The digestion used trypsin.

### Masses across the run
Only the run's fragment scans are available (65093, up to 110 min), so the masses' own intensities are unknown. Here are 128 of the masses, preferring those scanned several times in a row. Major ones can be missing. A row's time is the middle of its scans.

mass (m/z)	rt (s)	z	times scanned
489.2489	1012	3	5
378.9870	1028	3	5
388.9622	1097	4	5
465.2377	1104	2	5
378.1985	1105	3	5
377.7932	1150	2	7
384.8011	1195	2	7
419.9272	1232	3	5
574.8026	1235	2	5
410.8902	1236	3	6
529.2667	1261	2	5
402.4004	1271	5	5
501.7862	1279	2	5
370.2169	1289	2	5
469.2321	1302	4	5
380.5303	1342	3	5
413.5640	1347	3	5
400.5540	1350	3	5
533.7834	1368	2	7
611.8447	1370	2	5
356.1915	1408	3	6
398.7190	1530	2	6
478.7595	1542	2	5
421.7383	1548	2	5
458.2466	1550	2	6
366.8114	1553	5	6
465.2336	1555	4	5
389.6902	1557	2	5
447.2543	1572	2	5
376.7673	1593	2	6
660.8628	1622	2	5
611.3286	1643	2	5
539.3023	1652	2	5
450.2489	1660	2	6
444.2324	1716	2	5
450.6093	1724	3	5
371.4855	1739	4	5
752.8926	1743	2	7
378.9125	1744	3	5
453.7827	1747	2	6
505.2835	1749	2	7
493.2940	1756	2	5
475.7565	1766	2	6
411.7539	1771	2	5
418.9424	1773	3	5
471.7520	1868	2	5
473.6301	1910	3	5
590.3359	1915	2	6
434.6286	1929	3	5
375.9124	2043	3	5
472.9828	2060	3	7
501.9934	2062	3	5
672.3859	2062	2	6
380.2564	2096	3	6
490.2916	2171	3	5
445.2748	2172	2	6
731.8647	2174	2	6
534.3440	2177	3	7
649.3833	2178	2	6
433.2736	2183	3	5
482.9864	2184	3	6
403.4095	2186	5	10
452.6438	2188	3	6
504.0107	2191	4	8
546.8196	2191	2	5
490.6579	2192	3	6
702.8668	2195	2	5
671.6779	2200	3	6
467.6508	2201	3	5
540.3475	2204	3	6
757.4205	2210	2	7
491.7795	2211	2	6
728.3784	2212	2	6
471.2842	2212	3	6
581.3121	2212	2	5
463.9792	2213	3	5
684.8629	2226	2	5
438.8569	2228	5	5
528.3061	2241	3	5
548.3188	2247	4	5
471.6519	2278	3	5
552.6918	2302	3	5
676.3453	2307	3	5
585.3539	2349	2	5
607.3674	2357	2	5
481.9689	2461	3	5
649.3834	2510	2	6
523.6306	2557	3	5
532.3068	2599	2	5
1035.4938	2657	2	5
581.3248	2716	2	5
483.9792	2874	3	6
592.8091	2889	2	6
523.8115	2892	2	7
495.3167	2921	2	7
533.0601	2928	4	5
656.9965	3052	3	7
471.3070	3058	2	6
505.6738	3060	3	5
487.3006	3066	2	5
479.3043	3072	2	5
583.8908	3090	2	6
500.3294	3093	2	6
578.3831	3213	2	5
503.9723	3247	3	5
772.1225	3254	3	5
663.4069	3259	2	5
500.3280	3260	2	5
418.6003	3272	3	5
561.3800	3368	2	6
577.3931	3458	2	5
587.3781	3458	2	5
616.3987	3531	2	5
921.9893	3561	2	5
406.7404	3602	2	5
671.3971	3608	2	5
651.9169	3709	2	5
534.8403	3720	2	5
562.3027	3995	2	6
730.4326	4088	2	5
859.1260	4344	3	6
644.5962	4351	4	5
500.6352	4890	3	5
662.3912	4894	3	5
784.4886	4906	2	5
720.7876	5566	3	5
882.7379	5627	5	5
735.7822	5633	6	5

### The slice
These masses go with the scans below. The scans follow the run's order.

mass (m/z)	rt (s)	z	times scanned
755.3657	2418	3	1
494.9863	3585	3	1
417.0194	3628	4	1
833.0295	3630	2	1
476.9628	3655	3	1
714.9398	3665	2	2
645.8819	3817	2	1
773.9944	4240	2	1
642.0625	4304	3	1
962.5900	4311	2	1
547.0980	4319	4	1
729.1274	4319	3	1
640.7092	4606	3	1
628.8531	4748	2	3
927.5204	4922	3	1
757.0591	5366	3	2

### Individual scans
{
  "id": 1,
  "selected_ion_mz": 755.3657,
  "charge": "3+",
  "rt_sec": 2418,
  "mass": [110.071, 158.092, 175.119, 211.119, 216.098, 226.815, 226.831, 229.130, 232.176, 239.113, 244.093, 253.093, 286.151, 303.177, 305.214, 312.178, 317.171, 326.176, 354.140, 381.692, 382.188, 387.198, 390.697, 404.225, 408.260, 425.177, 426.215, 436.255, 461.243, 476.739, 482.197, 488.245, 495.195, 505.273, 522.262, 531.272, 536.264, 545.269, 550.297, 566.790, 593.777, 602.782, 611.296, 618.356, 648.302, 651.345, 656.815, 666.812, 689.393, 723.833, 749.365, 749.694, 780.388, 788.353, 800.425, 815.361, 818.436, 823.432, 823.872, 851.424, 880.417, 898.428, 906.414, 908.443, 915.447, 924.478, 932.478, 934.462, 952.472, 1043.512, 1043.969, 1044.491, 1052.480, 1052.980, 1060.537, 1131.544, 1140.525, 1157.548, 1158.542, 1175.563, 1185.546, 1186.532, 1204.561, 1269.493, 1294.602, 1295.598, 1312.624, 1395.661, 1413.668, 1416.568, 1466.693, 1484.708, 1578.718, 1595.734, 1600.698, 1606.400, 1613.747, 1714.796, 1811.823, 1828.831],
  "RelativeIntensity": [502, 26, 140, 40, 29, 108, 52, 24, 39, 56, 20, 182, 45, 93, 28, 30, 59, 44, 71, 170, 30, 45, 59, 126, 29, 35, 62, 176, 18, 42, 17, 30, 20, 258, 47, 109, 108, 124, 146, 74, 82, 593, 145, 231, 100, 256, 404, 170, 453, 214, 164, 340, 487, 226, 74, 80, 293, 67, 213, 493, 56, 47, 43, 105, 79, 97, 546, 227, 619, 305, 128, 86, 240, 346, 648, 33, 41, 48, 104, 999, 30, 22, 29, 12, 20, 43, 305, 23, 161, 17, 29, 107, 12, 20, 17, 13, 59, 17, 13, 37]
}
Ion assignments: 175.119 y1, 303.177 y3, 404.225 y4, 505.273 y5, 618.356 y6, 689.393 y7, 818.436 y8, 932.478 y9, 1060.537 y10, 1175.563 y11, 1312.624 y12, 656.815 y12 2+, 1413.668 y13, 1484.708 y14, 1613.747 y15, 1714.796 y16, 1828.831 y17, 436.255 b1, 550.297 b2, 651.345 b3, 780.388 b4, 851.424 b5, 952.472 b6, 545.269 b7 2+, 1204.561 b8, 602.782 b8 2+, 666.812 b9 2+, 723.833 b10 2+, 788.353 b11 2+, 823.872 b12 2+, 880.417 b13 2+, 158.092 y1-NH3, 229.130 y2-NH3, 286.151 y3-NH3, 387.198 y4-NH3, 488.245 y5-NH3, 800.425 y8-H2O, 915.447 y9-NH3, 1043.512 y10-NH3, 522.262 y10-NH3 2+, 1157.548 y11-H2O, 1158.542 y11-NH3, 1294.602 y12-H2O, 1295.598 y12-NH3, 648.302 y12-NH3 2+, 1395.661 y13-H2O, 1466.693 y14-H2O, 1595.734 y15-H2O, 1811.823 y17-NH3, 906.414 y17-NH3 2+, 934.462 b6-H2O, 536.264 b7-H2O 2+, 593.777 b8-H2O 2+, 815.361 b12-NH3 2+, 408.260 a1, 823.432 a5, 924.478 a6, 749.365 precursor-H2O 3+, 749.694 precursor-NH3 3+, 211.119 int TH-CO, 216.098 int NT, 239.113 int TH, 244.093 int DQ, 253.093 int HD, 354.140 int THD, 425.177 int ATHD, 482.197 int THDQ, 495.195 int HDQN, 110.071 imm(H), 305.214 intact tag
Top candidate: [+304.2071]-MNTEATHDQNEALTTGAR
Probability correct: 99%

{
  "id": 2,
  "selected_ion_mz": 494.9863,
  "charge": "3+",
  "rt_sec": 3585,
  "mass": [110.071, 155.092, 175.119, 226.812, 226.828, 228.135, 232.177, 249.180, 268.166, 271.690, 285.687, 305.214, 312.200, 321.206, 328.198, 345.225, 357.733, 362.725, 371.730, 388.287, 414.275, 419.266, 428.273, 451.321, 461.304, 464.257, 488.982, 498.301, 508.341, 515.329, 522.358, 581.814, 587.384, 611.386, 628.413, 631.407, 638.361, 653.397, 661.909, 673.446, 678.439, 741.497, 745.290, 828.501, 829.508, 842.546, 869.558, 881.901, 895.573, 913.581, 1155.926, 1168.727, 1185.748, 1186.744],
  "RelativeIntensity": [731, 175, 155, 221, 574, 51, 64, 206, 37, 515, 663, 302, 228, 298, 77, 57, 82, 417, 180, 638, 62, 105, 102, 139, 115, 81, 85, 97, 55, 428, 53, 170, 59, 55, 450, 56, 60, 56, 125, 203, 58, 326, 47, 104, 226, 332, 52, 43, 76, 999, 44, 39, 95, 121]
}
Ion assignments: 175.119 y1, 345.225 y3, 515.329 y5, 628.413 y6, 741.497 y7, 842.546 y8, 913.581 y9, 673.446 y10 2+, 285.687 b2 2+, 321.206 b3 2+, 371.730 b4 2+, 428.273 b5 2+, 328.198 y3-NH3, 498.301 y5-NH3, 611.386 y6-NH3, 895.573 y9-H2O, 312.200 b3-H2O 2+, 362.725 b4-H2O 2+, 419.266 b5-H2O 2+, 488.982 precursor-H2O 3+, 228.135 int GLG, 110.071 imm(H), 305.214 intact tag
Top candidate: HK[+304.2071]ATLLGLGLR
Probability correct: 99%

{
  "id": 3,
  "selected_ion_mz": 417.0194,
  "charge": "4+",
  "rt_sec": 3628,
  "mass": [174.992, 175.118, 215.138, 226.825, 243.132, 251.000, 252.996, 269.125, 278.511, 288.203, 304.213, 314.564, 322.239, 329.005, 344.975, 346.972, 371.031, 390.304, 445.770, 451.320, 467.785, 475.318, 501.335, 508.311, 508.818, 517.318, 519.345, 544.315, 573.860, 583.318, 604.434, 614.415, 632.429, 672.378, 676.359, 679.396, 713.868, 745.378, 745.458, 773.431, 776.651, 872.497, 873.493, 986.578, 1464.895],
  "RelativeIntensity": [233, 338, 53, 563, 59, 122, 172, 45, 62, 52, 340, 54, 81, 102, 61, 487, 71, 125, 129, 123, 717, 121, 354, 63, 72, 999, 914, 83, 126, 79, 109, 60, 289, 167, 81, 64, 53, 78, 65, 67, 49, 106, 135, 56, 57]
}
Ion assignments: 175.118 y1, 304.213 y2 2+, 278.511 y4 3+, 467.785 y5 2+, 517.318 y6 2+, 573.860 y7 2+, 519.345 b2, 632.429 b3, 508.311 y6-H2O 2+, 501.335 b2-H2O, 614.415 b3-H2O, 390.304 a1, 604.434 a3, 215.138 int TI, 508.818 y6-H2O 2+ isotope
Top candidate: [+304.2071]-LTIVTPEK[+304.2071]R
Probability correct: 99%

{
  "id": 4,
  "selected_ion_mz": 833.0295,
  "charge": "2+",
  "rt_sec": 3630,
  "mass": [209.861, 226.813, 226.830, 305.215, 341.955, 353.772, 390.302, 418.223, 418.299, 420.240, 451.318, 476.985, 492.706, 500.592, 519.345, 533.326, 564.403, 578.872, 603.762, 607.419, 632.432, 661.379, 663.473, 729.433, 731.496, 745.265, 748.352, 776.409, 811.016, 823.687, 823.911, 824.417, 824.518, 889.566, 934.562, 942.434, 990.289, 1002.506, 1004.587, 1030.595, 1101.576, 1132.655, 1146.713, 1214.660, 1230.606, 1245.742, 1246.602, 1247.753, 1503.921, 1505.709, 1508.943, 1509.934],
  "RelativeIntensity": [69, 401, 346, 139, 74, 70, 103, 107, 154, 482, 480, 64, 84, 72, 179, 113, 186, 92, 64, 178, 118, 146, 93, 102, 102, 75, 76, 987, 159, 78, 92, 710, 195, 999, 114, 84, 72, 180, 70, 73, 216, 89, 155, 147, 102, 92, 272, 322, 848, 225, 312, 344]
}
Ion assignments: 607.419 y2, 934.562 y5, 1146.713 y7, 1247.753 y8, 418.299 b1, 519.345 b2, 632.432 b3, 731.496 b4, 390.302 a1, 824.518 precursor-NH3 2+, 305.215 intact tag
Top candidate: [+304.2071]-LTIVTPEK[+304.2071]R
Probability correct: 90%
Likely also present: [+304.2071]-DIQDPEVIK[+304.2071], 2+, precursor 832.99. Ions: 451.318 y1, 533.326 b2, 564.403 y2, 661.379 b3, 663.473 y3, 776.409 b4, 889.566 y5, 1002.506 b6, 1004.587 y6, 1101.576 b7, 1132.655 y7, 1214.660 b8, 1245.742 y8

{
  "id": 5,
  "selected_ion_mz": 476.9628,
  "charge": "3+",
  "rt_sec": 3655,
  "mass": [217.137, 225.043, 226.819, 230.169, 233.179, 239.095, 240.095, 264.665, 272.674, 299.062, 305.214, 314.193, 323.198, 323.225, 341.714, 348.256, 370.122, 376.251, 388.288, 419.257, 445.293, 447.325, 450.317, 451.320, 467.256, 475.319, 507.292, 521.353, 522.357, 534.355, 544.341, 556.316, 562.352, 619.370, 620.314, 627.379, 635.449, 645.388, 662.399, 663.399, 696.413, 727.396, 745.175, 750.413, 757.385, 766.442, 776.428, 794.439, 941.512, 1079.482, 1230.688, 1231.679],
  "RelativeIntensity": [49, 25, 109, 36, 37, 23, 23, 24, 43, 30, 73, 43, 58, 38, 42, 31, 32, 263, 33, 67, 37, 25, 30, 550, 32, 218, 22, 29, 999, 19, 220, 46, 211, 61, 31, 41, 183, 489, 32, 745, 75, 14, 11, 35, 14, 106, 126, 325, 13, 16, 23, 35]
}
Ion assignments: 451.320 y1, 522.357 y2, 376.251 b1, 475.319 b2, 562.352 b3, 663.399 b4, 794.439 b5, 544.341 b3-H2O, 645.388 b4-H2O, 776.428 b5-H2O, 348.256 a1, 447.325 a2, 534.355 a3, 766.442 a5, 305.214 intact tag
Top candidate: [+304.2071]-AVSTMIAK[+304.2071]
Probability correct: 99%

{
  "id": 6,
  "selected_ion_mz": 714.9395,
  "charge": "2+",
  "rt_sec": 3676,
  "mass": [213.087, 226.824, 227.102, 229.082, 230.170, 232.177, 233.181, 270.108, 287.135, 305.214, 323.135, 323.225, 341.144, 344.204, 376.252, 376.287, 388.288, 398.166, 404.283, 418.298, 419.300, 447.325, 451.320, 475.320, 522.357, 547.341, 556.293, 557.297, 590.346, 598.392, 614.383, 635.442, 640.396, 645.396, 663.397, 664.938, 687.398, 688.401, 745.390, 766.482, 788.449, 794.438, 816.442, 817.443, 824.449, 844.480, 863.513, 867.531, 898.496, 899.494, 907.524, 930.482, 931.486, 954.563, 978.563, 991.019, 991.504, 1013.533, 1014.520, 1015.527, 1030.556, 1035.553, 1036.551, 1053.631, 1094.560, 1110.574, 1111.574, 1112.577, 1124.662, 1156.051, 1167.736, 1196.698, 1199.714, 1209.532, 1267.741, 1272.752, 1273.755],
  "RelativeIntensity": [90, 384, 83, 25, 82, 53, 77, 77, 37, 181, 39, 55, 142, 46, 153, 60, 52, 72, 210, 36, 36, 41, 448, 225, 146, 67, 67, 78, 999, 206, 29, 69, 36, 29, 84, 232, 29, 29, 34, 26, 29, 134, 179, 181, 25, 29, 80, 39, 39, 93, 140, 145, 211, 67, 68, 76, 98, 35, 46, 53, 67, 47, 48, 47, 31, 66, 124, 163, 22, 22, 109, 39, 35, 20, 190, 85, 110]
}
Same neutral mass as scan 5, at another charge and at about the same time. Shared peaks include scan 5's b1, b2, b4, b5, y1 and y2.
Ion assignments: 451.320 y1, 522.357 y2, 635.442 y3, 766.482 y4, 867.531 y5, 954.563 y6, 1053.631 y7, 376.252 b1, 475.320 b2, 663.397 b4, 794.438 b5, 907.524 b6, 978.563 b7, 645.396 b4-H2O, 447.325 a2, 305.214 intact tag
Top candidate: [+304.2071]-AVSTMIAK[+304.2071]
Probability correct: 99%
Likely also present: [+304.2071]-VADPENVPDGQDFK[+304.2071], 3+, precursor 713.71. Ions: 590.346 b3, 598.392 y2, 687.398 b4, 816.442 b5, 898.496 y5, 930.482 b6, 1110.574 y7

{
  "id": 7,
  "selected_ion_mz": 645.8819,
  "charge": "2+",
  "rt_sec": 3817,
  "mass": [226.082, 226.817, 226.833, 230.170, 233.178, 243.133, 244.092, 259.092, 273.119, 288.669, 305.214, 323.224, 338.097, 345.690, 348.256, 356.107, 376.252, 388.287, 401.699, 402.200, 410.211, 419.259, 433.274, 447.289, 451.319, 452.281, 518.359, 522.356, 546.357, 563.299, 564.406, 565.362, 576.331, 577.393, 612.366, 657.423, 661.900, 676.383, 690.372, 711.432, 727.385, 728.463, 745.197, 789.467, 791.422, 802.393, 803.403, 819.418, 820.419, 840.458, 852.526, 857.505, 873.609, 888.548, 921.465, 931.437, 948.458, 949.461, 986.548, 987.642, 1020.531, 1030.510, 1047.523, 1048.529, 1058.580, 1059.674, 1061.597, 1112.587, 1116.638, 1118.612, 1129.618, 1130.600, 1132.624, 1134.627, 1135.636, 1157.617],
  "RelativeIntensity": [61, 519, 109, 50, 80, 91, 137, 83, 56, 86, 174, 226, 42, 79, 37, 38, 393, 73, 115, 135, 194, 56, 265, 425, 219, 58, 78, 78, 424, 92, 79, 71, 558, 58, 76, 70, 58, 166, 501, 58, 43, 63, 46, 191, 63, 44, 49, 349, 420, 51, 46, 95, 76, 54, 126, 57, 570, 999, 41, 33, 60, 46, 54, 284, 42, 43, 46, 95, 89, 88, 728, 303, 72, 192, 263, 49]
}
Ion assignments: 728.463 y6, 857.505 y7, 563.299 b2, 676.383 b3, 789.467 b4, 888.548 b5, 1116.638 b7, 273.119 y2-NH3, 711.432 y6-NH3, 305.214 intact tag
Top candidate: [+304.2071]-EEIIVIDR
Probability correct: 90%

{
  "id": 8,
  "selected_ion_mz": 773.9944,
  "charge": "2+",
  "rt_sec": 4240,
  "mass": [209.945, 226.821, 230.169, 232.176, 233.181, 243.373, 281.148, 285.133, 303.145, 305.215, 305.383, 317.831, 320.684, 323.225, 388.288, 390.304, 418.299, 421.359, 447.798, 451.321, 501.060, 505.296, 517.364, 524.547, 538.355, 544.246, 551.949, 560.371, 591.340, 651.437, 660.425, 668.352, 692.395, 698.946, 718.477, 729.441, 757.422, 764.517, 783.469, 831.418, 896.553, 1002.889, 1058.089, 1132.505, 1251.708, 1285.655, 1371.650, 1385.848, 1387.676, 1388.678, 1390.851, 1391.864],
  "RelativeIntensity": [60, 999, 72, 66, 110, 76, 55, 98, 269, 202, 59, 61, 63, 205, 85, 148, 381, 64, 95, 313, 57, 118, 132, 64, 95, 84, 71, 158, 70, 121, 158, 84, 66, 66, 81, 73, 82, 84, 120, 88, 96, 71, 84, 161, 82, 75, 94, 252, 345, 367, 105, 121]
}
Ion assignments: 451.321 y1, 538.355 y2, 651.437 y3, 764.517 y4, 418.299 b1, 517.364 b2, 783.469 b4, 896.553 b5, 390.304 a1, 305.215 intact tag
Top candidate: [+304.2071]-LVHEILSK[+304.2071]
Probability correct: 99%

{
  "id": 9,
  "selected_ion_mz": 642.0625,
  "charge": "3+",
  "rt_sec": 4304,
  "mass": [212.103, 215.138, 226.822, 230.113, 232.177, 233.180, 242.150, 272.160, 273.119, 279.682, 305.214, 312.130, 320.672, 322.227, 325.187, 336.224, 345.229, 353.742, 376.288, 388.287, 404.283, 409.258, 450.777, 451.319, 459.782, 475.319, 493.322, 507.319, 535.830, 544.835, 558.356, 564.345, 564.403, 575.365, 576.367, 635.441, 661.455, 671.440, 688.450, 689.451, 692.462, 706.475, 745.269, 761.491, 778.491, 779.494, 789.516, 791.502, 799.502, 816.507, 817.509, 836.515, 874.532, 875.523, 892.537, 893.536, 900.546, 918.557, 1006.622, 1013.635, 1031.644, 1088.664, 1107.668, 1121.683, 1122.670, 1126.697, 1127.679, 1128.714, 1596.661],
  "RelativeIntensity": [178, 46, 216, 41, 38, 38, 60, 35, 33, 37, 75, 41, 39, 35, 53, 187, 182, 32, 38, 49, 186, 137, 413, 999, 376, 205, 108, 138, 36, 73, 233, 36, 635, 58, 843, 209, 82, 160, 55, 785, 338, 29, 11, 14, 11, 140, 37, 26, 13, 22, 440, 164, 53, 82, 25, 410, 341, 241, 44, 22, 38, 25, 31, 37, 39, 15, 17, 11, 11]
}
Ion assignments: 451.319 y1, 564.403 y2, 635.441 y3, 692.462 y4, 779.494 y5, 836.515 y6, 893.536 y7, 1006.622 y8, 1107.668 y9, 404.283 b1, 475.319 b2, 576.367 b3, 689.451 b4, 817.509 b5, 918.557 b6, 1031.644 b7, 1088.664 b8, 761.491 y5-H2O, 875.523 y7-H2O, 558.356 b3-H2O, 671.440 b4-H2O, 799.502 b5-H2O, 900.546 b6-H2O, 1013.635 b7-H2O, 1127.679 b9-H2O, 376.288 a1, 661.455 a4, 789.516 a5, 212.103 int QT-H2O, 215.138 int TI, 230.113 int QT, 242.150 int IQ, 272.160 int TLG, 273.119 int GSGA, 305.214 intact tag
Top candidate: [+304.2071]-VATIQTLGGSGALK[+304.2071]
Probability correct: 99%

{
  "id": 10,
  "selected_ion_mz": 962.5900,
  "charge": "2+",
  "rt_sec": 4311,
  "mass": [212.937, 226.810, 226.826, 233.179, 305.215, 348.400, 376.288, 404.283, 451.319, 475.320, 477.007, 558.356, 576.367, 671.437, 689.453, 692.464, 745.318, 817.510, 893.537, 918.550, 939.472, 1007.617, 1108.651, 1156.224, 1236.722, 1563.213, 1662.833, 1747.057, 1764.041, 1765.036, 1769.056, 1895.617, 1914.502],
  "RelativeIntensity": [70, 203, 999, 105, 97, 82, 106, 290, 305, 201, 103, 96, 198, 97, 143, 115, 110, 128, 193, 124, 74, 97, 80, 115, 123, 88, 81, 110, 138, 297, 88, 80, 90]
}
The same neutral mass as scan 9, in a different charge state and at about the same time. Shared peaks include scan 9's b2, b3, b4, b5, b6, y1, y4 and y7.
Ion assignments: 451.319 y1, 692.464 y4, 893.537 y7, 404.283 b1, 475.320 b2, 576.367 b3, 689.453 b4, 817.510 b5, 918.550 b6, 558.356 b3-H2O, 671.437 b4-H2O, 376.288 a1, 305.215 intact tag
Top candidate: [+304.2071]-VATIQTLGGSGALK[+304.2071]
Probability correct: 99%

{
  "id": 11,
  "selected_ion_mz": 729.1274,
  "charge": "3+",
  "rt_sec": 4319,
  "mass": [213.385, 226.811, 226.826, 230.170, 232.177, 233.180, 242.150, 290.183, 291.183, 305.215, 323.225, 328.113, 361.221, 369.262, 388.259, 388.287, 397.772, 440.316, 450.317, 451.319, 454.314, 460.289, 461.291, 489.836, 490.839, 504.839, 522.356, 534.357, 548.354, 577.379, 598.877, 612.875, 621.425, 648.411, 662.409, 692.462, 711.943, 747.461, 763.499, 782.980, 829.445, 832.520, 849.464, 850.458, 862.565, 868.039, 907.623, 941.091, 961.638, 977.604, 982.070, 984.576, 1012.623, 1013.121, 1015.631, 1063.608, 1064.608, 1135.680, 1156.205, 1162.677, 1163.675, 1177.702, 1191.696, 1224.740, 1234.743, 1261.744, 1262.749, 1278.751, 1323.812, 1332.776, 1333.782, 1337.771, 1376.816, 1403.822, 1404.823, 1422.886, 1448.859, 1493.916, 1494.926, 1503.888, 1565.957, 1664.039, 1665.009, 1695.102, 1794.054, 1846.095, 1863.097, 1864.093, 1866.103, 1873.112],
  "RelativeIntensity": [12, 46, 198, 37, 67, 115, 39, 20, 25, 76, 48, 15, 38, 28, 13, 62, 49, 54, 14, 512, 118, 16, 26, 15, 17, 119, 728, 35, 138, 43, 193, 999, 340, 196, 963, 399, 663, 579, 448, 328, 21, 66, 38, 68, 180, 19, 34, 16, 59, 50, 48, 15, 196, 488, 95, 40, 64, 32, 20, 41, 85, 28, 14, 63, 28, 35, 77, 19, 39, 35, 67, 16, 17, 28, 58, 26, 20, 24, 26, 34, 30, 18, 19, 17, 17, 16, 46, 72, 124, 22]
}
Ion assignments: 451.319 y1, 522.356 y2, 621.425 y3, 692.462 y4, 763.499 y5, 862.565 y6, 961.638 y7, 1177.702 y9, 1278.751 y10, 1448.859 y12, 369.262 b1 2+, 397.772 b2 2+, 907.623 b3, 454.314 b3 2+, 504.839 b4 2+, 548.354 b5 2+, 1224.740 b6, 612.875 b6 2+, 1323.812 b7, 662.409 b7 2+, 1422.886 b8, 711.943 b8 2+, 1493.916 b9, 747.461 b9 2+, 782.980 b10 2+, 832.520 b11 2+, 868.039 b12 2+, 242.150 int VAA, 305.215 intact tag, 1494.926 b9 isotope
Top candidate: [+304.2071]-K[+304.2071]GLTSEVVAAVAK[+304.2071]
Probability correct: 99%

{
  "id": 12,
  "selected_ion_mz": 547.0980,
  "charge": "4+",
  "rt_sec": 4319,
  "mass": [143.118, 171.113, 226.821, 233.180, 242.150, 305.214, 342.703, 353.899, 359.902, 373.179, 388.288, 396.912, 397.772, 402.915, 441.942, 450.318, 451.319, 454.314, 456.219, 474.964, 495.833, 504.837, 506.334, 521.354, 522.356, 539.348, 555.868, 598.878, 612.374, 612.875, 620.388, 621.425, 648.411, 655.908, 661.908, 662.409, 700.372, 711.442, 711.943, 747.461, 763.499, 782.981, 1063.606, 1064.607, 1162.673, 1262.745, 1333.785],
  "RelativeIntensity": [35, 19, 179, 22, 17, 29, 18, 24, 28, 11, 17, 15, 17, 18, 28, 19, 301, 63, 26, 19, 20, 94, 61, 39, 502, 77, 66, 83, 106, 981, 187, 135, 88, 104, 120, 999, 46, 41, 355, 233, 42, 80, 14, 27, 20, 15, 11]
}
Same neutral mass as scan 11, in a different charge state and at about the same time. Recurring here: that scan's b7 2+, b8 2+, b9 2+, b10 2+, y1, y2, y3 and y5.
Ion assignments: 451.319 y1, 522.356 y2, 621.425 y3, 763.499 y5, 397.772 b2 2+, 454.314 b3 2+, 504.837 b4 2+, 612.875 b6 2+, 662.409 b7 2+, 711.943 b8 2+, 747.461 b9 2+, 782.981 b10 2+, 495.833 b4-H2O 2+, 539.348 b5-H2O 2+, 143.118 int GL-CO, 171.113 int GL, 242.150 int VAA, 305.214 intact tag
Top candidate: [+304.2071]-K[+304.2071]GLTSEVVAAVAK[+304.2071]
Probability correct: 99%

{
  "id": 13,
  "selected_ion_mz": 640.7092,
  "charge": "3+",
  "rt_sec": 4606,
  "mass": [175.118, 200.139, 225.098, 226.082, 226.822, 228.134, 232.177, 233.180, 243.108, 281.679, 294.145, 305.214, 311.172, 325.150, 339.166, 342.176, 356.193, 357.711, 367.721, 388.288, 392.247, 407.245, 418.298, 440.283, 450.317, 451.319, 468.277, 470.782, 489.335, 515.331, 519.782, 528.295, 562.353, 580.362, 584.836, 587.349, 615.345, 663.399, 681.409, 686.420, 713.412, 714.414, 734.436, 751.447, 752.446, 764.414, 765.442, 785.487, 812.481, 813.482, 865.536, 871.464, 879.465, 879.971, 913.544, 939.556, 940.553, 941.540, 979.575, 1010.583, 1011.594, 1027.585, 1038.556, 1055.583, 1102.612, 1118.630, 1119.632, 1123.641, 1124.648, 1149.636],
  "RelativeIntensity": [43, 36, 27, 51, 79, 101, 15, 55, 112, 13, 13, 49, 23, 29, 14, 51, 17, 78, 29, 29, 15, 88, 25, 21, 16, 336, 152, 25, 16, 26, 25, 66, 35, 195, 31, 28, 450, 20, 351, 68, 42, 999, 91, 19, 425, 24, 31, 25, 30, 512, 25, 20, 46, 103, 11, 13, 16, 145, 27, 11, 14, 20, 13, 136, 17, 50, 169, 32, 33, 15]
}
Ion assignments: 451.319 y1, 580.362 y2, 681.409 y3, 752.446 y4, 865.536 y5, 979.575 y6, 468.277 b1, 615.345 b2, 714.414 b3, 813.482 b4, 941.540 b5, 1055.583 b6, 562.353 y2-H2O, 281.679 y2-H2O 2+, 663.399 y3-H2O, 734.436 y4-H2O, 367.721 y4-H2O 2+, 1038.556 b6-NH3, 440.283 a1, 587.349 a2, 686.420 a3, 785.487 a4, 913.544 a5, 1027.585 a6, 200.139 int VQ-CO, 228.134 int VQ, 243.108 int QN, 342.176 int VQN, 356.193 int QNI, 305.214 intact tag
Top candidate: [+304.2071]-YFVVQNIATEK[+304.2071]
Probability correct: 99%

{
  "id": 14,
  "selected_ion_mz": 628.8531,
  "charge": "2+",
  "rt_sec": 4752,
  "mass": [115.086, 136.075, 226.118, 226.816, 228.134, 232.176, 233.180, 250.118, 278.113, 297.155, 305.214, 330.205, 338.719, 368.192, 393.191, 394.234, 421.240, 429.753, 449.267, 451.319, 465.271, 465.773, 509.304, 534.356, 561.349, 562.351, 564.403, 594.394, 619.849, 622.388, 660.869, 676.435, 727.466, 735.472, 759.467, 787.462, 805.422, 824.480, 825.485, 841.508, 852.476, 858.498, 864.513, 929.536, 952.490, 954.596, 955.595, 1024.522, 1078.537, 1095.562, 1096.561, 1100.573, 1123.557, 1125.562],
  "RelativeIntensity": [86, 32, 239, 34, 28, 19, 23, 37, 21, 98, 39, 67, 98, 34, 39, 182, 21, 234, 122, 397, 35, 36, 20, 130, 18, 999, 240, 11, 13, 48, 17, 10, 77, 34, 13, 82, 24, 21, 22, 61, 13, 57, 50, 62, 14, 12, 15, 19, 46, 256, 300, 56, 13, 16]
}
Ion assignments: 393.191 y3, 805.422 y7, 509.304 b2, 622.388 b3, 735.472 b4, 864.513 b5, 594.394 a3, 619.849 precursor-H2O 2+, 305.214 intact tag
Top candidate: [+304.2071]-FGLLEMSR
Probability correct: 90%
Likely also present: [+304.2071]-SGLPQAALNYIK[+304.2071], 3+, precursor 628.38. Ions: 449.267 b2, 451.319 y1, 562.351 b3, 564.403 y2, 727.466 y3, 787.462 b5, 841.508 y4, 858.498 b6, 929.536 b7, 954.596 y5

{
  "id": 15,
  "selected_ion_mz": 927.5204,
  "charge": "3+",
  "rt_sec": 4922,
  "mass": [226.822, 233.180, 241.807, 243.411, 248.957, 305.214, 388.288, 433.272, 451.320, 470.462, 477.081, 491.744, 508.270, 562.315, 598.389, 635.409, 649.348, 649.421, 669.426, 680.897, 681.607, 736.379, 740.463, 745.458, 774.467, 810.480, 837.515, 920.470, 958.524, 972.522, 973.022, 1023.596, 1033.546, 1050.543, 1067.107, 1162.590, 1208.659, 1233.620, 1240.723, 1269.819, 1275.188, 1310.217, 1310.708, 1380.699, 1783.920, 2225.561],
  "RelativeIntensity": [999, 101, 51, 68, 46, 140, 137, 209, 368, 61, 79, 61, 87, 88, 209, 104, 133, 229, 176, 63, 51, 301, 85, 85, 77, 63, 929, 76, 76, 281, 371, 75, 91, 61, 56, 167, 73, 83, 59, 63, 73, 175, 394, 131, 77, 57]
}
Ion assignments: 451.320 y1, 598.389 y2, 669.426 y3, 740.463 y4, 837.515 y5, 1269.819 y6, 635.409 y6 2+, 774.467 y8 2+, 433.272 b1, 562.315 b2, 649.348 b3, 736.379 b4, 920.470 b6, 1033.546 b7, 1162.590 b8, 1233.620 b9, 1380.699 b10, 972.522 b12 2+, 305.214 intact tag, 973.022 b12 2+ isotope
Top candidate: [+304.2071]-QESSPSLEAFMK[+304.2071]PAAFK[+304.2071]
Probability correct: 99%

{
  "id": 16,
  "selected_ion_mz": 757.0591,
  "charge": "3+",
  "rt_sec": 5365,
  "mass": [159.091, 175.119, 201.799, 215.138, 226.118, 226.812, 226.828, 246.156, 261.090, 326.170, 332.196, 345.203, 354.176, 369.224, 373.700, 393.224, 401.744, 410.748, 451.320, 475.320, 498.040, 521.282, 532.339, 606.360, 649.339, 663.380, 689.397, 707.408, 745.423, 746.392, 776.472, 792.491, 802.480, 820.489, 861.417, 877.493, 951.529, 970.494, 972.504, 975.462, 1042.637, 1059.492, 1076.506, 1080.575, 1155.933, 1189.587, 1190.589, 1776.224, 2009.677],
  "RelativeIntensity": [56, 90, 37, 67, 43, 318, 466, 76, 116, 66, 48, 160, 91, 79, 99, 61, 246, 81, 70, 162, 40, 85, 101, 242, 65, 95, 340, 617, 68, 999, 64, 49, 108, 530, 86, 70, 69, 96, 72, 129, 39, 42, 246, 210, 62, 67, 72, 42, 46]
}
Ion assignments: 175.119 y1, 246.156 y2, 393.224 y3, 521.282 y4, 649.339 y5, 746.392 y6, 373.700 y6 2+, 861.417 y7, 975.462 y8, 1076.506 y9, 1189.587 y10, 475.320 b2, 606.360 b3, 707.408 b4, 820.489 b5, 951.529 b6, 1080.575 b7, 1059.492 y9-NH3, 689.397 b4-H2O, 802.480 b5-H2O, 792.491 a5, 215.138 int TL, 226.118 int PQ, 261.090 int ME, 354.176 int PQQ, 1190.589 y10 isotope
Top candidate: [+304.2071]-GLMTLMEITNDPQQFAR
Probability correct: 99%

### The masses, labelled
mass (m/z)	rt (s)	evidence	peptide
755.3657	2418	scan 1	[+304.2071]-MNTEATHDQNEALTTGAR
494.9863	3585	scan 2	HK[+304.2071]ATLLGLGLR
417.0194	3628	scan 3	[+304.2071]-LTIVTPEK[+304.2071]R
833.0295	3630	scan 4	[+304.2071]-LTIVTPEK[+304.2071]R
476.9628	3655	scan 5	[+304.2071]-AVSTMIAK[+304.2071]
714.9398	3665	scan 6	[+304.2071]-AVSTMIAK[+304.2071]
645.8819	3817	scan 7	[+304.2071]-EEIIVIDR
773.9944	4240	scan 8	[+304.2071]-LVHEILSK[+304.2071]
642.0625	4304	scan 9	[+304.2071]-VATIQTLGGSGALK[+304.2071]
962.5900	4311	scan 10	[+304.2071]-VATIQTLGGSGALK[+304.2071]
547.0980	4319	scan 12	[+304.2071]-K[+304.2071]GLTSEVVAAVAK[+304.2071]
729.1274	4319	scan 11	[+304.2071]-K[+304.2071]GLTSEVVAAVAK[+304.2071]
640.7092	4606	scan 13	[+304.2071]-YFVVQNIATEK[+304.2071]
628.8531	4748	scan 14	[+304.2071]-FGLLEMSR
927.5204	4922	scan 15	[+304.2071]-QESSPSLEAFMK[+304.2071]PAAFK[+304.2071]
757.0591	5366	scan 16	[+304.2071]-GLMTLMEITNDPQQFAR